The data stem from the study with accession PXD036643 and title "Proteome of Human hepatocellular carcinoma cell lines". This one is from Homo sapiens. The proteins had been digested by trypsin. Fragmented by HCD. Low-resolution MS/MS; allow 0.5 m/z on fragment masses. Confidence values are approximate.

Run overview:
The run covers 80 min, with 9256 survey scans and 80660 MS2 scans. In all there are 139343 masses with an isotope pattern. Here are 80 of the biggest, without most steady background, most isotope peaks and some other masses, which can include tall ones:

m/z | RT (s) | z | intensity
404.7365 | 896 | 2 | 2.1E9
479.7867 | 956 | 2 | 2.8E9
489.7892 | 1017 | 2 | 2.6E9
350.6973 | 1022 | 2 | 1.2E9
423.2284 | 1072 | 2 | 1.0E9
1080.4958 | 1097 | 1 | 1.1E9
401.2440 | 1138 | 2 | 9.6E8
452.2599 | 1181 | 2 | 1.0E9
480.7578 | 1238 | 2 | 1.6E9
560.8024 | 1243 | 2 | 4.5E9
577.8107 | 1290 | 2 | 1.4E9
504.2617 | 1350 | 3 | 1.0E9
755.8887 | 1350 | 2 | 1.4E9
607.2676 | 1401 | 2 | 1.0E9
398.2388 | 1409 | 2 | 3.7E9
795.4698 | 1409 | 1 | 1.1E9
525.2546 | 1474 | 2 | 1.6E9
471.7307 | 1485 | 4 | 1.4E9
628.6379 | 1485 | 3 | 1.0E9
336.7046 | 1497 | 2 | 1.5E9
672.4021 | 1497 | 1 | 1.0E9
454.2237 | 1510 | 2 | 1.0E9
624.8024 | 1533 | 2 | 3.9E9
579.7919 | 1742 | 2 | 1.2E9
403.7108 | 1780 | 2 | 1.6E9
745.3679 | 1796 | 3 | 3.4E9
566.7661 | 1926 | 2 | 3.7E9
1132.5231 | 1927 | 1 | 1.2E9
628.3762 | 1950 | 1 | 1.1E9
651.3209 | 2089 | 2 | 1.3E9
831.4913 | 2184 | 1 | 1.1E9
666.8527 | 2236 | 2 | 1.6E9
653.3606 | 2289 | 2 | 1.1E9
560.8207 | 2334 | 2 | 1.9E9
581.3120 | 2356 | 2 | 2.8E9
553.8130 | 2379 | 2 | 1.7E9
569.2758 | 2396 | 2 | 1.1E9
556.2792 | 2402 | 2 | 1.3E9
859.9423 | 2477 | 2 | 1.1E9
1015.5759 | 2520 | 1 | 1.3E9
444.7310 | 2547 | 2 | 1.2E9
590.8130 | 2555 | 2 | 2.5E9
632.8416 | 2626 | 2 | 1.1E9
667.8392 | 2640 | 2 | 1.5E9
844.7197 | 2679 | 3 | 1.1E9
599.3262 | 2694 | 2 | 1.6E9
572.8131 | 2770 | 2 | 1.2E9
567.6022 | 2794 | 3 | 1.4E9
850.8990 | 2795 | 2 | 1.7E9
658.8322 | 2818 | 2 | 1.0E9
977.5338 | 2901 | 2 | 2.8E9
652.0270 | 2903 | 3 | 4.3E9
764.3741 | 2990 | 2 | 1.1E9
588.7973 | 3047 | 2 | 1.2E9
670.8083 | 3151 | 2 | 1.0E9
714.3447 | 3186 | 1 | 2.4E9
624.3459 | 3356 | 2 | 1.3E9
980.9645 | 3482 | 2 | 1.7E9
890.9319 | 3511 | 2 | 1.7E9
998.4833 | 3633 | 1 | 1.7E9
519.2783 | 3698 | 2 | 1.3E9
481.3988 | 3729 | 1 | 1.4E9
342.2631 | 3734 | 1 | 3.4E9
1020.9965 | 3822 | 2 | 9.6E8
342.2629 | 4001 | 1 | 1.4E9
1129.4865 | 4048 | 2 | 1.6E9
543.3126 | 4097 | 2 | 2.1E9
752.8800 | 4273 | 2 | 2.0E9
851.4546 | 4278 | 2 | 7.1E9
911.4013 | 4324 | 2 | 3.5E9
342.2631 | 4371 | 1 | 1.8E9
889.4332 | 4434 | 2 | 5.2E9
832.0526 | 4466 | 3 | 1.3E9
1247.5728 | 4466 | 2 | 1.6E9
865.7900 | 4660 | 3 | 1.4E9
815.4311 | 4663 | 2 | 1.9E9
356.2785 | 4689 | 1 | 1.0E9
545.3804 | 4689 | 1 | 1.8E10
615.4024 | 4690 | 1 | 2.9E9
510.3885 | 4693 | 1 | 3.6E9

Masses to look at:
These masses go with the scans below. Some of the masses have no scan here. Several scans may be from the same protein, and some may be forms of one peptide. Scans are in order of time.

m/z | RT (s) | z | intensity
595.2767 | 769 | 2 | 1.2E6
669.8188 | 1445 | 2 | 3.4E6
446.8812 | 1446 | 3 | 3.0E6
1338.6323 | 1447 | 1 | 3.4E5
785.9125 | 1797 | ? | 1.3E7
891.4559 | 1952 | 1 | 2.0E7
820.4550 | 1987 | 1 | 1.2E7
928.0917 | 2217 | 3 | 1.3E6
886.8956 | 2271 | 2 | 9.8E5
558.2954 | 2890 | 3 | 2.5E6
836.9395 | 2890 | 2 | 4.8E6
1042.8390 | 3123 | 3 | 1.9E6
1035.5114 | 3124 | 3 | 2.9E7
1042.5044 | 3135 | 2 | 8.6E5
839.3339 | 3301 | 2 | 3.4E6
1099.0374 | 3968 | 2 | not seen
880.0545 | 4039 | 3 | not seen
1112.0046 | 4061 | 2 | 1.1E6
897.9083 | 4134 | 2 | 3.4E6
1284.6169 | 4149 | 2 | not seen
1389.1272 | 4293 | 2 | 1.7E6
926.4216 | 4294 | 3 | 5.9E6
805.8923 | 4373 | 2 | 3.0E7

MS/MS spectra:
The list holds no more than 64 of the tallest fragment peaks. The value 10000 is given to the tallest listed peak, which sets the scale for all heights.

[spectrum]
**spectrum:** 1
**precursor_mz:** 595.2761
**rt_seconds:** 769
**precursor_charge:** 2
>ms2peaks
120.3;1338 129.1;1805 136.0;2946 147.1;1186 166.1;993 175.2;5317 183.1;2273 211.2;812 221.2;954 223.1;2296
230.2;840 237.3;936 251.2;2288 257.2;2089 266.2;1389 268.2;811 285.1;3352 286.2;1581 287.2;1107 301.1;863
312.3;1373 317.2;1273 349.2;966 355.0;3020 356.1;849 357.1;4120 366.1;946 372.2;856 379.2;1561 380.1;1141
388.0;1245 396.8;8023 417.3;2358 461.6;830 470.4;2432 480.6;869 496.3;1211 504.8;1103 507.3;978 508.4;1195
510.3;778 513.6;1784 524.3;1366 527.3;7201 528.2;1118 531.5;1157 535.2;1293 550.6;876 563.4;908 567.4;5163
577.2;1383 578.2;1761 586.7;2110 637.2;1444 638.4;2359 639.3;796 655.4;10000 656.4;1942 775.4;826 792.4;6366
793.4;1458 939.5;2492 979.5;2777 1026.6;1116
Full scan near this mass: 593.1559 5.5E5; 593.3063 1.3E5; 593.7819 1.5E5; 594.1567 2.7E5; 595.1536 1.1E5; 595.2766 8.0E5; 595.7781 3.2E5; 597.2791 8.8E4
Peak labels:
175.2: y(1)
223.1: a(2)
251.2: b(2)
312.3: y(2)
396.8: y(6)++
470.4: y(7)++
507.3: a(4)
510.3: y(4)-NH3
527.3: y(4)
528.2: y(4) isotope
535.2: b(4)
638.4: y(5)-NH3
639.3: y(5)-NH3 isotope
655.4: y(5)
656.4: y(5) isotope
775.4: y(6)-NH3
792.4: y(6)
793.4: y(6) isotope
939.5: y(7)
1026.6: y(8)
Plausible peptides: {"YSFHQSQHR": "99%"}
Protein: Periphilin-1 (PPHLN1, Q8NEY8)

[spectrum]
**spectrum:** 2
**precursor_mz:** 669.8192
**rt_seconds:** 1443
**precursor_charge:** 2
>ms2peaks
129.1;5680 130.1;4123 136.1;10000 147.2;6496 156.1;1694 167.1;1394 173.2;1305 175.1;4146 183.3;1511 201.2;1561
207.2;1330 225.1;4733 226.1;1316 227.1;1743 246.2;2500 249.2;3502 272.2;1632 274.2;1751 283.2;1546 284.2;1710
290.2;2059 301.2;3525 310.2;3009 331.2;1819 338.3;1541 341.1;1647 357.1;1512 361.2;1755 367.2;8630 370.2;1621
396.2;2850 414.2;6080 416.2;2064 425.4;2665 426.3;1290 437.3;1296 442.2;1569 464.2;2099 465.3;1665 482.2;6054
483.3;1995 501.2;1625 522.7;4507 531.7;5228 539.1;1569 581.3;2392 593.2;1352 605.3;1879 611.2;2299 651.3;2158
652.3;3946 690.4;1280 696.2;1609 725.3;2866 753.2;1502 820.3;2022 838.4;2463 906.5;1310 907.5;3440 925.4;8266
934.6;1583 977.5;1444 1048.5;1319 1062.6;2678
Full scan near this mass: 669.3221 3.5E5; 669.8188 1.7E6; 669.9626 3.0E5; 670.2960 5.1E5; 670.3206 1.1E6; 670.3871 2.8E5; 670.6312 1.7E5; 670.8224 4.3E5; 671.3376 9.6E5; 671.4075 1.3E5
Peak labels:
129.1: y(1)-H2O
136.1: imm(Y)
147.2: y(1)
249.2: a(2)
310.2: y(2)
367.2: y(3)
396.2: b(3)-H2O
414.2: b(3)
464.2: y(4)-H2O
482.2: y(4)
501.2: b(4)
531.7: y(9)++
611.2: y(5)
725.3: y(6)
838.4: y(7)
925.4: y(8)
1062.6: y(9)
Plausible peptides: {"LYHSINEN(deam)GYK": "99%"}
Protein: Phosphatidate phosphatase LPIN2 (LPIN2, Q92539)

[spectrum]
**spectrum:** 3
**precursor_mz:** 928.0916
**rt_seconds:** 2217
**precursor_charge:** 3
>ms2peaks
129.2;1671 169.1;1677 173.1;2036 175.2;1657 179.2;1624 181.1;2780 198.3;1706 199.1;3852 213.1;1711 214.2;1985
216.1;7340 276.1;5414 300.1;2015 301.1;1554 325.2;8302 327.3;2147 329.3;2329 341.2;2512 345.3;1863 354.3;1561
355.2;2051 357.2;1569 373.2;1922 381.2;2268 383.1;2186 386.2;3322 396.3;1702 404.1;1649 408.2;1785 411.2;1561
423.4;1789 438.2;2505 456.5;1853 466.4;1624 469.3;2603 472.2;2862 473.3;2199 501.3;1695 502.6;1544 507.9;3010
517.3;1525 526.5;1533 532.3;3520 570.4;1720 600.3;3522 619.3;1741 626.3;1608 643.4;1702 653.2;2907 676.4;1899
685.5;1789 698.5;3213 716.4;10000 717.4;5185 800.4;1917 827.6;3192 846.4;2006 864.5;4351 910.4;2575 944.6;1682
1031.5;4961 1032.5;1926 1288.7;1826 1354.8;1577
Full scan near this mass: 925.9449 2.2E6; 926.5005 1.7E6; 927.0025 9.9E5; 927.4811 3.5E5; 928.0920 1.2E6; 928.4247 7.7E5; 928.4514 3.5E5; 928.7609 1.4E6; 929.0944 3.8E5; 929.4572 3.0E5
Peak labels:
198.3: y(3)++ or b(2)-H2O
199.1: b(2)-NH3
216.1: b(2)
300.1: b(3)-NH3
423.4: y(7)++
532.3: y(4)
619.3: y(5)
716.4: y(6)
717.4: y(6) isotope
944.6: y(8)
1031.5: y(9)
1288.7: y(12)
Plausible peptides: {"SQTDTEGNVTAESSSTGVSVEPSHFTK": "90%"}
Protein: Neuron navigator 2 (NAV2, Q8IVL1)

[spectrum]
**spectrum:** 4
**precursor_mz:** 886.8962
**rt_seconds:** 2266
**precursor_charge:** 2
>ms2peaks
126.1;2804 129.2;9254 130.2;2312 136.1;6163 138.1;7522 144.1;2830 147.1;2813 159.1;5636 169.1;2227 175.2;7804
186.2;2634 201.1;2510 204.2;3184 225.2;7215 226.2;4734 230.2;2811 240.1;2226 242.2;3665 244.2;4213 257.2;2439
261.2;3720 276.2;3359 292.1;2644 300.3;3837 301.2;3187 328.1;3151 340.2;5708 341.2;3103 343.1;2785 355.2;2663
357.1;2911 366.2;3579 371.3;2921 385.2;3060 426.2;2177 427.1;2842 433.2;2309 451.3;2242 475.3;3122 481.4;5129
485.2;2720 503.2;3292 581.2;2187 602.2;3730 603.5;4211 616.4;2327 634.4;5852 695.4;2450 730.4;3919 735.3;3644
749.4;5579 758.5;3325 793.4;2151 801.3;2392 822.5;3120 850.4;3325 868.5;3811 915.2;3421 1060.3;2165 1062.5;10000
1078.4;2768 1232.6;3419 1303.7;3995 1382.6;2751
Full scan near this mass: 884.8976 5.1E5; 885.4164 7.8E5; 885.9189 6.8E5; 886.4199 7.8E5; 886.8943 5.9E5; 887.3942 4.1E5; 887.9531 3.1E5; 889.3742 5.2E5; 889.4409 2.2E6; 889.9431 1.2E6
Peak labels:
129.2: y(1)-H2O
136.1: imm(Y)
147.1: y(1)
225.2: b(2)
261.2: y(2)
340.2: b(3)
475.3: a(4)
481.4: y(4)
485.2: b(4)-H2O
503.2: b(4)
616.4: b(5)
695.4: y(6)
730.4: b(6)
801.3: b(7)
1078.4: b(9)
Plausible peptides: {"HSDYINANYVDGYNK": "99%"}
Protein: Receptor-type tyrosine-protein phosphatase gamma (PTPRG, P23470)

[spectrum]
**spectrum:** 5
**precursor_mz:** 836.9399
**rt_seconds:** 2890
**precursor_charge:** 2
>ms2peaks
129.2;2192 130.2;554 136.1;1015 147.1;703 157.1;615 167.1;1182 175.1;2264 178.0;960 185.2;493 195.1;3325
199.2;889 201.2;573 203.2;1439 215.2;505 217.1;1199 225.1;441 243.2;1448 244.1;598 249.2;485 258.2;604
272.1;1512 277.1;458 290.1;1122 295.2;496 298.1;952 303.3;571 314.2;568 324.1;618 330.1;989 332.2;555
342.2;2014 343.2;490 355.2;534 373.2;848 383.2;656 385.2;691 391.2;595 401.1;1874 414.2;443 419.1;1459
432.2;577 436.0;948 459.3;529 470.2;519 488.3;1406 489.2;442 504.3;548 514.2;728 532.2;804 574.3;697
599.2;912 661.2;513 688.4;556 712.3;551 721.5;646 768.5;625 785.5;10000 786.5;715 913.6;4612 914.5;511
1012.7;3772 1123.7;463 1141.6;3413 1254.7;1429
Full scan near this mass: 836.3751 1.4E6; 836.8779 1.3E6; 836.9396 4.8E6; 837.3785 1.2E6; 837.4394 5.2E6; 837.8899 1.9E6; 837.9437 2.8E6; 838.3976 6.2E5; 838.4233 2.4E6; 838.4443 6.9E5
Peak labels:
157.1: y(1)-H2O
175.1: y(1)
185.2: b(2)-H2O
203.2: b(2)
272.1: b(3)-H2O
290.1: b(3)
391.2: a(4)
401.1: b(4)-H2O
419.1: b(4)
470.2: y(4)-H2O
488.3: y(4)
489.2: y(4) isotope
504.3: a(5)
514.2: b(5)-H2O
532.2: b(5)
661.2: b(6)
688.4: y(6)
768.5: y(7)-NH3
785.5: y(7)
786.5: y(7) isotope
913.6: y(8)
914.5: y(8) isotope
1012.7: y(9)
1123.7: y(10)-H2O
1141.6: y(10)
1254.7: y(11)
Plausible peptides: {"SDSELEVKPAESLLR": "99%"}
Protein: Phosphatidate phosphatase LPIN2 (LPIN2, Q92539)

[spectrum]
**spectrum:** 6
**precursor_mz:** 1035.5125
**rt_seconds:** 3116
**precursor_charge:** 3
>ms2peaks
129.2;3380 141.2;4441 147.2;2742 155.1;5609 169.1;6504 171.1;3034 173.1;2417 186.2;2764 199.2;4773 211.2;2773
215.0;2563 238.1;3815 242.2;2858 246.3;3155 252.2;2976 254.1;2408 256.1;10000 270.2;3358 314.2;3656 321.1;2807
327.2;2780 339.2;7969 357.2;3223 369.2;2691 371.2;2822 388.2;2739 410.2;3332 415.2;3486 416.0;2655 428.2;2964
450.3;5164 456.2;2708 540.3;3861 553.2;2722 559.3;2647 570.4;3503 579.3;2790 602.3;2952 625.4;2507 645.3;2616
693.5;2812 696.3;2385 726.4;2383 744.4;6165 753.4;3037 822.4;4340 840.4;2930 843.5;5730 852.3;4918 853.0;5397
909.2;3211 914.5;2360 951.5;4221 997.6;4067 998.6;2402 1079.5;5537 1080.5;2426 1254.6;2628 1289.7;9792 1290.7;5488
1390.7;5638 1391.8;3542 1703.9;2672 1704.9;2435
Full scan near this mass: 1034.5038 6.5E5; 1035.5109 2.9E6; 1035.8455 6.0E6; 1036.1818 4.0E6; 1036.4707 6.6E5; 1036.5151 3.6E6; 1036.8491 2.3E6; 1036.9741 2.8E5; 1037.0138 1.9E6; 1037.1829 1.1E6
Peak labels:
129.2: y(1)-H2O
147.2: y(1)
155.1: b(2)-H2O
173.1: b(2)
186.2: b(4)++
246.3: y(2)
256.1: b(3)-H2O
371.2: b(4)
450.3: y(4)
540.3: y(9)++
579.3: y(5)
602.3: a(7)
645.3: y(11)++ or b(14)++
693.5: y(6)
753.4: y(13)++
822.4: y(7)
852.3: y(15)++
909.2: y(16)++
951.5: y(8)
1079.5: y(9)
1080.5: y(9) isotope
1254.6: b(25)-H2O++
1289.7: y(11)
1290.7: y(11) isotope
1390.7: y(12)
1391.8: y(12) isotope
1703.9: y(15)
1704.9: y(15) isotope
Plausible peptides: {"ATTPASTANSDVATIPTDTPLKEENEGFVK": "99%"}
Protein: C-Jun-amino-terminal kinase-interacting protein 4 (SPAG9, O60271)

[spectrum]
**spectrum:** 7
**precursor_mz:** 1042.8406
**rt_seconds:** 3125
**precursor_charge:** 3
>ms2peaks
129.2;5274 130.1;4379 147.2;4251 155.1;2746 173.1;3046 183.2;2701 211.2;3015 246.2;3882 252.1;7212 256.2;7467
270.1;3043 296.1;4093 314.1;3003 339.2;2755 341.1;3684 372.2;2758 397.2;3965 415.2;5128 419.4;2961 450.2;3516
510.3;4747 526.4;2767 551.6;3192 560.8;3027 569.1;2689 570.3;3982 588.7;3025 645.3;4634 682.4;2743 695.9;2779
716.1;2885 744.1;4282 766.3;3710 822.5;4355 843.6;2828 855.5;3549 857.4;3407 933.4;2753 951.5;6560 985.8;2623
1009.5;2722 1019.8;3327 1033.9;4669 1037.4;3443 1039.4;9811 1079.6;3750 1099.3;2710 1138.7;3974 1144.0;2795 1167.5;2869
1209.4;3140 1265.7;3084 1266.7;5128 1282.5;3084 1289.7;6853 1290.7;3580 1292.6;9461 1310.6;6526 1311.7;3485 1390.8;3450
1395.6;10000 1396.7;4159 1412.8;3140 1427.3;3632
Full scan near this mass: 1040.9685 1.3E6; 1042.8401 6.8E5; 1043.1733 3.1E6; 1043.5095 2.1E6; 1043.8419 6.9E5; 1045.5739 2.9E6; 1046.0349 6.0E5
Peak labels:
147.2: y(1)
155.1: b(2)-H2O
173.1: b(2)
246.2: y(2)
256.2: b(3)-H2O
450.2: y(4)
695.9: y(12)++
822.5: y(7)
843.6: y(15)-H2O++
933.4: y(8)-H2O
951.5: y(8)
985.8: y(28)+++
1039.4: b(11)
1079.6: y(9)
1138.7: b(12)
1144.0: b(23)-H2O++
1289.7: y(11)
1290.7: y(11) isotope
1292.6: b(14)-H2O
1310.6: b(14)
1311.7: b(14) isotope
1390.8: y(12)
1427.3: y(27)++
Plausible peptides: {"ATTPASTANSDVATIPTDTPLKEENEGFVK with a sodium ion in place of a proton (+21.982 Da) (unlocalised)": "40%", "anything else": "60%"}
Protein: C-Jun-amino-terminal kinase-interacting protein 4 (SPAG9, O60271), if the peptide is right

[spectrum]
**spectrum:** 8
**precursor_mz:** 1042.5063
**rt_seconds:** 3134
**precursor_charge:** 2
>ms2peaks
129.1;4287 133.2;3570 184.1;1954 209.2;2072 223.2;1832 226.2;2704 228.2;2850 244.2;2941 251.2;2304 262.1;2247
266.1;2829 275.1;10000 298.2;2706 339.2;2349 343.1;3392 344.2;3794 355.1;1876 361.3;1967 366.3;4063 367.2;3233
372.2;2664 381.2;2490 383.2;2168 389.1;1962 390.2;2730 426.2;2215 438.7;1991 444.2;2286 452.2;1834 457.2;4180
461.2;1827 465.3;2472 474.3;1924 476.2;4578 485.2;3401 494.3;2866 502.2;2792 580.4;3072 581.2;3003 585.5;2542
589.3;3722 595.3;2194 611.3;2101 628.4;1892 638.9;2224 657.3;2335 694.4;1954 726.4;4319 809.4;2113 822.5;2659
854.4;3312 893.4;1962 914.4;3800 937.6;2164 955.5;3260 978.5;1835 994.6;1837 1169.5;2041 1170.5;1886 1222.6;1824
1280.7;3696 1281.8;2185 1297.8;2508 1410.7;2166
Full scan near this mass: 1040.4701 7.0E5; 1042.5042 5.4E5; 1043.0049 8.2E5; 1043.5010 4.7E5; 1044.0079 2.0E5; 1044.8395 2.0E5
Peak labels:
129.1: y(1)-H2O
244.2: y(2)-H2O
262.1: y(2)
275.1: b(3)
344.2: y(3)-NH3
361.3: y(3)
372.2: b(4)-NH3
389.1: b(4)
474.3: a(5)
476.2: y(4)
485.2: b(5)-NH3
502.2: b(5)
585.5: y(11)++
589.3: y(5)
657.3: b(7)-NH3
726.4: y(6)
854.4: y(8)
955.5: y(9)
1169.5: y(11)
1170.5: y(11) isotope
1297.8: y(12)
1410.7: y(13)
Plausible peptides: {"GGC(cam)NITAIQDVTGAHIDVDK": "99%"}
Protein: Ankyrin repeat and KH domain-containing protein 1 (ANKHD1, Q8IWZ3)

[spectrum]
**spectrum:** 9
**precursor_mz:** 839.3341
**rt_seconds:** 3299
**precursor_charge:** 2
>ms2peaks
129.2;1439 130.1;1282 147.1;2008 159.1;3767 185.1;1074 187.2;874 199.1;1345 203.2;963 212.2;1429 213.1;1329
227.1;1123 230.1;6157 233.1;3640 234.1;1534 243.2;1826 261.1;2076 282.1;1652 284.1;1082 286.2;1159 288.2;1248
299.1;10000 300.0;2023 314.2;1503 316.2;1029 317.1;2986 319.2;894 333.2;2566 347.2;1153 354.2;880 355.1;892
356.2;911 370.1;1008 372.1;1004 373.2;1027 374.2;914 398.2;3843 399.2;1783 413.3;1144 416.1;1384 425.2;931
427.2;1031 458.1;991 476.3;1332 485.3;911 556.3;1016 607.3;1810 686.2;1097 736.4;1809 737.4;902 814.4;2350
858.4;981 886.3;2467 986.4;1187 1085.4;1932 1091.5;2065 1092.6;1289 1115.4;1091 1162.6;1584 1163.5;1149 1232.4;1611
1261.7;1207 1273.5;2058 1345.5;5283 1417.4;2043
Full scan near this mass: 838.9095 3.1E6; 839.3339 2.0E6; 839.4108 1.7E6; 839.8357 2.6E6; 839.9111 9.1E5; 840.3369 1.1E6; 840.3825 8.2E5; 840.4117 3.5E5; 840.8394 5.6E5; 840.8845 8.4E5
Peak labels:
147.1: y(1)
159.1: imm(W)
233.1: a(2)
243.2: b(2)-H2O
261.1: b(2)
333.2: y(2)
886.3: b(8)
986.4: y(8)
1115.4: y(9)
1345.5: b(12)
1417.4: y(12)
Plausible peptides: {"LFGNMEGDC(cam)PSDWK and a sodium ion in place of a proton (+21.982 Da), position not fixed by the fragments": "40%", "anything else": "60%"}
Protein: Transferrin receptor protein 1 (TFRC, P02786), if the peptide is right

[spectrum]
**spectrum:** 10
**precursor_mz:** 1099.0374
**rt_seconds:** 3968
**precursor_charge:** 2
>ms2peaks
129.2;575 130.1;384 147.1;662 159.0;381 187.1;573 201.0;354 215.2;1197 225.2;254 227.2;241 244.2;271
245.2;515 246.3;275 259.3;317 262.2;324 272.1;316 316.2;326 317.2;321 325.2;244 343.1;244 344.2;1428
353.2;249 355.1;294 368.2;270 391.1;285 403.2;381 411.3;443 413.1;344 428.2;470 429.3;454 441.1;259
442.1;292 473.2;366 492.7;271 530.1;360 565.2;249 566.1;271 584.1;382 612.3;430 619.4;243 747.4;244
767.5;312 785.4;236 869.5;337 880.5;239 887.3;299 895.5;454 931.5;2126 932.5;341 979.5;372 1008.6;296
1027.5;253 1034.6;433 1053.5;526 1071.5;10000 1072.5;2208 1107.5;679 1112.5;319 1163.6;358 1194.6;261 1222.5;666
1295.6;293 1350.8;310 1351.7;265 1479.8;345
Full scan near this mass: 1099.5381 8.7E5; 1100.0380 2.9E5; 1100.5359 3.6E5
Peak labels:
147.1: y(1)
187.1: a(2)
215.2: b(2)
316.2: a(3)
344.2: b(3)
428.2: y(4)-H2O
767.5: y(7)
895.5: y(8)
1008.6: y(9)
1107.5: y(10)
1222.5: y(11)
1350.8: y(12)
1351.7: y(12) isotope
1479.8: y(13)
Plausible peptides: {"VDELTC(cam)EKDVLQGELEAVK plus a sodium ion in place of a proton (+21.982 Da), site not determined": "90%"}
Protein: C-Jun-amino-terminal kinase-interacting protein 4 (SPAG9, O60271)

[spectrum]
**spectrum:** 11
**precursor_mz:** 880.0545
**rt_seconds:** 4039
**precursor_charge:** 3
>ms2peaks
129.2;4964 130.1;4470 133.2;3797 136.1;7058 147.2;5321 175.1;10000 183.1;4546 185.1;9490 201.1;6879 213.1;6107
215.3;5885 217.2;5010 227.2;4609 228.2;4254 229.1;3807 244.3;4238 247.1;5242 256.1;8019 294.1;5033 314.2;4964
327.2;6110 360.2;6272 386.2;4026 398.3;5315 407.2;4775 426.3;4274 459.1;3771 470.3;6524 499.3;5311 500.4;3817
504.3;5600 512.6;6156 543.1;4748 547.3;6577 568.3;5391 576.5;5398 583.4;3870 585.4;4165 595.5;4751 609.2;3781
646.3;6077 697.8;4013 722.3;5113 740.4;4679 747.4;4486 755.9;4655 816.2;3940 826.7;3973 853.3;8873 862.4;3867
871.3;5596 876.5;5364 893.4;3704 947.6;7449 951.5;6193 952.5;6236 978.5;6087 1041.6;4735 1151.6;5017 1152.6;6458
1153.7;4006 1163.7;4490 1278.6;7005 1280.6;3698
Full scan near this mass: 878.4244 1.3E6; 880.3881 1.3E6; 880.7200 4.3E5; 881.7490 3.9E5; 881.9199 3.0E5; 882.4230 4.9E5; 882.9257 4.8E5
Peak labels:
175.1: y(1)
314.2: b(6)++
426.3: b(4)
547.3: y(4)
646.3: y(5)
740.4: b(7)
747.4: y(6)
876.5: y(7)
893.4: y(15)++
947.6: y(8)
1163.7: y(10)
1278.6: y(11)
Plausible peptides: {"NSHSNSLISEC(cam)MDSEAETVMQLR": "99%"}
Protein: Neuron navigator 2 (NAV2, Q8IVL1)

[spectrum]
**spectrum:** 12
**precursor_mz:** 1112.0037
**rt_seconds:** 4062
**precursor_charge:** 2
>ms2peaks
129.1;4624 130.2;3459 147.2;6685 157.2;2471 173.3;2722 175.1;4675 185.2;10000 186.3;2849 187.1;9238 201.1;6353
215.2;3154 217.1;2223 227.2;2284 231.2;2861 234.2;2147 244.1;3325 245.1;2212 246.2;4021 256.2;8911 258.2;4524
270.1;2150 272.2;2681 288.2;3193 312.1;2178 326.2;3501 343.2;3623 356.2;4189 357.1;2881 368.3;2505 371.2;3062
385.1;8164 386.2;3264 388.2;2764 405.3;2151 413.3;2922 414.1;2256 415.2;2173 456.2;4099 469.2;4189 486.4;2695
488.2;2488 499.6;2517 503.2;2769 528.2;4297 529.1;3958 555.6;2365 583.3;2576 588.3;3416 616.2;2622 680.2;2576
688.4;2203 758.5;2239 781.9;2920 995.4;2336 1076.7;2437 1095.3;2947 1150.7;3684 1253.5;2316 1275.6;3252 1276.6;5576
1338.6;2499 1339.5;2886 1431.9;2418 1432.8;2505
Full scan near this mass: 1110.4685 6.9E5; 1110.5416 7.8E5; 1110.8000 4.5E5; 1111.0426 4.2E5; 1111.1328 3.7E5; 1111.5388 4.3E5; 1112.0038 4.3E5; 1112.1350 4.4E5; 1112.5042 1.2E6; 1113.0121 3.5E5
Peak labels: none made
Plausible peptides: no peptide assigned

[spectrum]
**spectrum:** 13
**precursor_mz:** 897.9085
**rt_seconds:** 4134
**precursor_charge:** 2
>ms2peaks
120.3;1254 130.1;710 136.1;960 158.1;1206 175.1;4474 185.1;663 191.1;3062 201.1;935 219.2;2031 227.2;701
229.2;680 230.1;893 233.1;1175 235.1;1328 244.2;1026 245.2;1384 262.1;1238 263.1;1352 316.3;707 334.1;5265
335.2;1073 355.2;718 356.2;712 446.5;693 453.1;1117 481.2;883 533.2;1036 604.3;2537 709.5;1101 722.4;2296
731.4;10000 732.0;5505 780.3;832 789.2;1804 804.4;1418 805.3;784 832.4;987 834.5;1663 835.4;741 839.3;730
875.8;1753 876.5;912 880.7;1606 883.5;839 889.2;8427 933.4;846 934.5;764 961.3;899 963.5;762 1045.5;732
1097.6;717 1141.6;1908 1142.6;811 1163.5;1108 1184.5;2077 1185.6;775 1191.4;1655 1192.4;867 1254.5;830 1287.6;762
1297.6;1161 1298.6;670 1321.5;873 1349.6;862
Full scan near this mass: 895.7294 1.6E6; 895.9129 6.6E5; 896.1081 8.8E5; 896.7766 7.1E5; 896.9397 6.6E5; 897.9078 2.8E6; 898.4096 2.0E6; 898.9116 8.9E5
Peak labels:
158.1: y(1)-NH3
175.1: y(1)
191.1: a(2)
201.1: b(2)-H2O
219.2: b(2)
245.2: y(2)-NH3
262.1: y(2)
334.1: b(3)
453.1: a(4)
481.2: b(4)
533.2: y(5)
604.3: y(6)
722.4: y(13)-H2O++
731.4: y(13)++
804.4: a(7)
832.4: b(7)
834.5: y(8)
835.4: y(8) isotope
889.2: precursor-H2O++
933.4: a(8)
961.3: b(8)
963.5: y(9)
1163.5: a(10)
1184.5: y(11)-NH3
1185.6: y(11)-NH3 isotope
1191.4: b(10)
1192.4: b(10) isotope
1297.6: y(12)-NH3
1298.6: y(12)-NH3 isotope
1321.5: a(12)
1349.6: b(12)
Plausible peptides: {"AFDFLSEETEASLASR and a sodium ion in place of a proton (+21.982 Da), position not fixed by the fragments": "90%"}
Protein: C-Jun-amino-terminal kinase-interacting protein 4 (SPAG9, O60271)

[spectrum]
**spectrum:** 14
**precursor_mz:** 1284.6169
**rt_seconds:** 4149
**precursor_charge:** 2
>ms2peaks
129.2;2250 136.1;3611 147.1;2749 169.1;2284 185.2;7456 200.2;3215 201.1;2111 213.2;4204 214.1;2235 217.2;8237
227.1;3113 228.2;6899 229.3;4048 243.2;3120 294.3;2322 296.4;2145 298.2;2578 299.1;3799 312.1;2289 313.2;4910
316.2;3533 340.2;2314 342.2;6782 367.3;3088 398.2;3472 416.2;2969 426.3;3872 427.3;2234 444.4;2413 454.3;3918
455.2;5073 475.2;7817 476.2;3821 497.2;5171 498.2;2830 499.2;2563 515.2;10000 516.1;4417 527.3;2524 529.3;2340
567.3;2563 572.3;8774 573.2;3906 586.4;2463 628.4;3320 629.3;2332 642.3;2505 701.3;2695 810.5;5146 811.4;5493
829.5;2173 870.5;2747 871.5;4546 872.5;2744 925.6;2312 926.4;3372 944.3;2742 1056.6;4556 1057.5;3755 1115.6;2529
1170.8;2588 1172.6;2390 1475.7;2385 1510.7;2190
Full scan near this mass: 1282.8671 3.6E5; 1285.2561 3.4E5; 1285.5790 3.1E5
Peak labels:
129.2: y(1)-H2O
136.1: imm(Y)
147.1: y(1)
217.2: b(2)
298.2: b(3)-H2O
316.2: b(3)
367.3: y(3)
416.2: a(4)
426.3: b(4)-H2O
444.4: b(4)
454.3: y(4)
497.2: b(5)-H2O
515.2: b(5)
516.1: b(5) isotope
567.3: y(5)
628.4: b(6)
810.5: y(7)
870.5: b(8)
925.6: y(8)
944.3: b(17)++
1056.6: y(9)
1057.5: y(9) isotope
1510.7: y(13)
Plausible peptides: {"SEVQAIIESTPELDMDKDLSGYK": "99%"}
Protein: C-Jun-amino-terminal kinase-interacting protein 4 (SPAG9, O60271)

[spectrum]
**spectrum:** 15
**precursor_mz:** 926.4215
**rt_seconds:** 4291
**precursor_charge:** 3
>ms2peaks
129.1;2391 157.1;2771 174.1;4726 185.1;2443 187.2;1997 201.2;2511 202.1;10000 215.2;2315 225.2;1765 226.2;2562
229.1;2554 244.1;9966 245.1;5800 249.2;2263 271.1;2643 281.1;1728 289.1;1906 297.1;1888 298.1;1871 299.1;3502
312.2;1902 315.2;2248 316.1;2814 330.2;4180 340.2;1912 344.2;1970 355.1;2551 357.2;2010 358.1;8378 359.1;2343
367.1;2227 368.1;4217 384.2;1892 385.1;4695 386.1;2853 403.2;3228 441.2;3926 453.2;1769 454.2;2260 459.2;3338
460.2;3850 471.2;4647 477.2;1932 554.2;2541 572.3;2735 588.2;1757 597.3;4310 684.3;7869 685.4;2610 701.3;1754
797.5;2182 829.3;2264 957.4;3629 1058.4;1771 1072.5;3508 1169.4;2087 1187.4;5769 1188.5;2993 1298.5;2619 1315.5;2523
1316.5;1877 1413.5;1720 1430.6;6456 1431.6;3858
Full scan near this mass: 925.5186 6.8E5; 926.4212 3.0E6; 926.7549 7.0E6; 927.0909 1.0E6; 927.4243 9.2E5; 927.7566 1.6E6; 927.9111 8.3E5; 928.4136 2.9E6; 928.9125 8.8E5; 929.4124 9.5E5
Peak labels:
129.1: y(1)-H2O
174.1: a(2)
185.1: b(2)-NH3
187.2: y(3)++
202.1: b(2)
226.2: y(2)-H2O
244.1: y(2)
299.1: b(3)-NH3 or y(5)++
316.1: b(3)
355.1: y(3)-H2O
385.1: b(4)-H2O
403.2: b(4)
460.2: y(4)
597.3: y(5)
684.3: y(6)
685.4: y(6) isotope
797.5: y(7)
829.3: y(14)++
957.4: y(8)
1058.4: y(18)++
1072.5: y(9)
1187.4: y(10)
1188.5: y(10) isotope
1298.5: y(11)-NH3
1315.5: y(11)
1316.5: y(11) isotope
1413.5: y(12)-NH3
1430.6: y(12)
1431.6: y(12) isotope
Plausible peptides: {"NSNSLFTLDELIDQDDC(cam)ISHSEPK": "99%"}
Protein: Zinc finger protein 638 (ZNF638, Q14966)

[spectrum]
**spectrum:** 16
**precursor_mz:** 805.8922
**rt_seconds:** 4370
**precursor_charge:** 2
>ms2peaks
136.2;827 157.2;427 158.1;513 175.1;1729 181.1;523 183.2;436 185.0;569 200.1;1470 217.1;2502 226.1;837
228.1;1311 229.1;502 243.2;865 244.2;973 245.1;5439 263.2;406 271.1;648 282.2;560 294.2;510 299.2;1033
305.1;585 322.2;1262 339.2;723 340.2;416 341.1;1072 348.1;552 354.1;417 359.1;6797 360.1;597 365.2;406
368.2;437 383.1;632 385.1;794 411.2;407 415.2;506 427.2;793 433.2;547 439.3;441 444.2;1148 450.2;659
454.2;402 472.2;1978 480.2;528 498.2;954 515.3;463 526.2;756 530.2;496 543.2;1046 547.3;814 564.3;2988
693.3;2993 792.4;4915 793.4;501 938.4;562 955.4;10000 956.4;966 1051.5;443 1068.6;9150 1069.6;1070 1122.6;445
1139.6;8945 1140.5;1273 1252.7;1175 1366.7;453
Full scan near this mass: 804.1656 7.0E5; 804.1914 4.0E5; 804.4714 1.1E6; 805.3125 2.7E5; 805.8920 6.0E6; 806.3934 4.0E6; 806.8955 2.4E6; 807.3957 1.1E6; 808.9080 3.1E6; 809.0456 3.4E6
Peak labels:
136.2: imm(Y)
157.2: y(1)-H2O
158.1: y(1)-NH3
175.1: y(1)
217.1: a(2)
245.1: b(2)
305.1: y(2)-NH3
322.2: y(2)
341.1: b(3)-H2O
359.1: b(3)
360.1: b(3) isotope
433.2: y(3)-NH3
444.2: a(4)
450.2: y(3)
454.2: b(4)-H2O
472.2: b(4)
515.3: a(5)
526.2: b(5)-NH3
543.2: b(5)
547.3: y(4)-NH3
564.3: y(4)
693.3: y(5)
792.4: y(6)
793.4: y(6) isotope
938.4: y(7)-NH3
955.4: y(7)
956.4: y(7) isotope
1051.5: y(8)-NH3
1068.6: y(8)
1069.6: y(8) isotope
1122.6: y(9)-NH3
1139.6: y(9)
1140.5: y(9) isotope
1252.7: y(10)
1366.7: y(11)
Plausible peptides: {"DENLALYVENQFR": "99%"}
Protein: Transferrin receptor protein 1 (TFRC, P02786)

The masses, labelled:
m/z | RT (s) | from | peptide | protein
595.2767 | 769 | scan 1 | YSFHQSQHR | PPHLN1
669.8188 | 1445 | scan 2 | LYHSINEN(deam)GYK | LPIN2
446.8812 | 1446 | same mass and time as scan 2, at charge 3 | LYHSINEN(deam)GYK | LPIN2
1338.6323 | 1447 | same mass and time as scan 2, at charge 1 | LYHSINEN(deam)GYK | LPIN2
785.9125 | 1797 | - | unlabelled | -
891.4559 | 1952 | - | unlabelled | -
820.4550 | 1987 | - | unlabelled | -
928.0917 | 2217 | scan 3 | SQTDTEGNVTAESSSTGVSVEPSHFTK | NAV2
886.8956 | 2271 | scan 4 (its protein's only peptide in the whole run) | HSDYINANYVDGYNK | PTPRG (rests on one peptide)
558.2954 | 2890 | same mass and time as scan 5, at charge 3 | SDSELEVKPAESLLR | LPIN2
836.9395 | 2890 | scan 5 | SDSELEVKPAESLLR | LPIN2
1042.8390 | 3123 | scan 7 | ATTPASTANSDVATIPTDTPLKEENEGFVK and a sodium ion in place of a proton (+21.982 Da), position not fixed by the fragments (only a guess) | SPAG9, if the peptide is right
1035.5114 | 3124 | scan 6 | ATTPASTANSDVATIPTDTPLKEENEGFVK | SPAG9
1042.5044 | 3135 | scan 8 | GGC(cam)NITAIQDVTGAHIDVDK | ANKHD1
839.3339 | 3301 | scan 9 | LFGNMEGDC(cam)PSDWK and a sodium ion in place of a proton (+21.982 Da), position not fixed by the fragments (only a guess) | TFRC, if the peptide is right
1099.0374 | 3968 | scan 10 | VDELTC(cam)EKDVLQGELEAVK and a sodium ion in place of a proton (+21.982 Da), position not fixed by the fragments | SPAG9
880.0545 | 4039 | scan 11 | NSHSNSLISEC(cam)MDSEAETVMQLR | NAV2
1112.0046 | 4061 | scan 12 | unlabelled | -
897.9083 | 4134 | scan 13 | AFDFLSEETEASLASR, carrying a sodium ion in place of a proton (+21.982 Da) at an undetermined site | SPAG9
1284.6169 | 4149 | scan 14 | SEVQAIIESTPELDMDKDLSGYK | SPAG9
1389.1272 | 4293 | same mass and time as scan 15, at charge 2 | NSNSLFTLDELIDQDDC(cam)ISHSEPK | ZNF638
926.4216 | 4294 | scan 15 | NSNSLFTLDELIDQDDC(cam)ISHSEPK | ZNF638
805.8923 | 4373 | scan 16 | DENLALYVENQFR | TFRC

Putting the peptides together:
- Scans 2 and 5: 2 peptides of Phosphatidate phosphatase LPIN2 (LPIN2, Q92539). These scans cover residues 243-257 and 719-729 of its 896 residues.
- Scans 3 and 11: 2 peptides of Neuron navigator 2 (NAV2, Q8IVL1). These scans cover residues 702-728 and 1886-1908 of its 2488 residues.
- Scans 6, 10, 13 and 14: 4 peptides of C-Jun-amino-terminal kinase-interacting protein 4 (SPAG9, O60271). These scans cover residues 274-303, 339-361, 438-456 and 606-621 of its 1321 residues. Scan 7 may belong here too.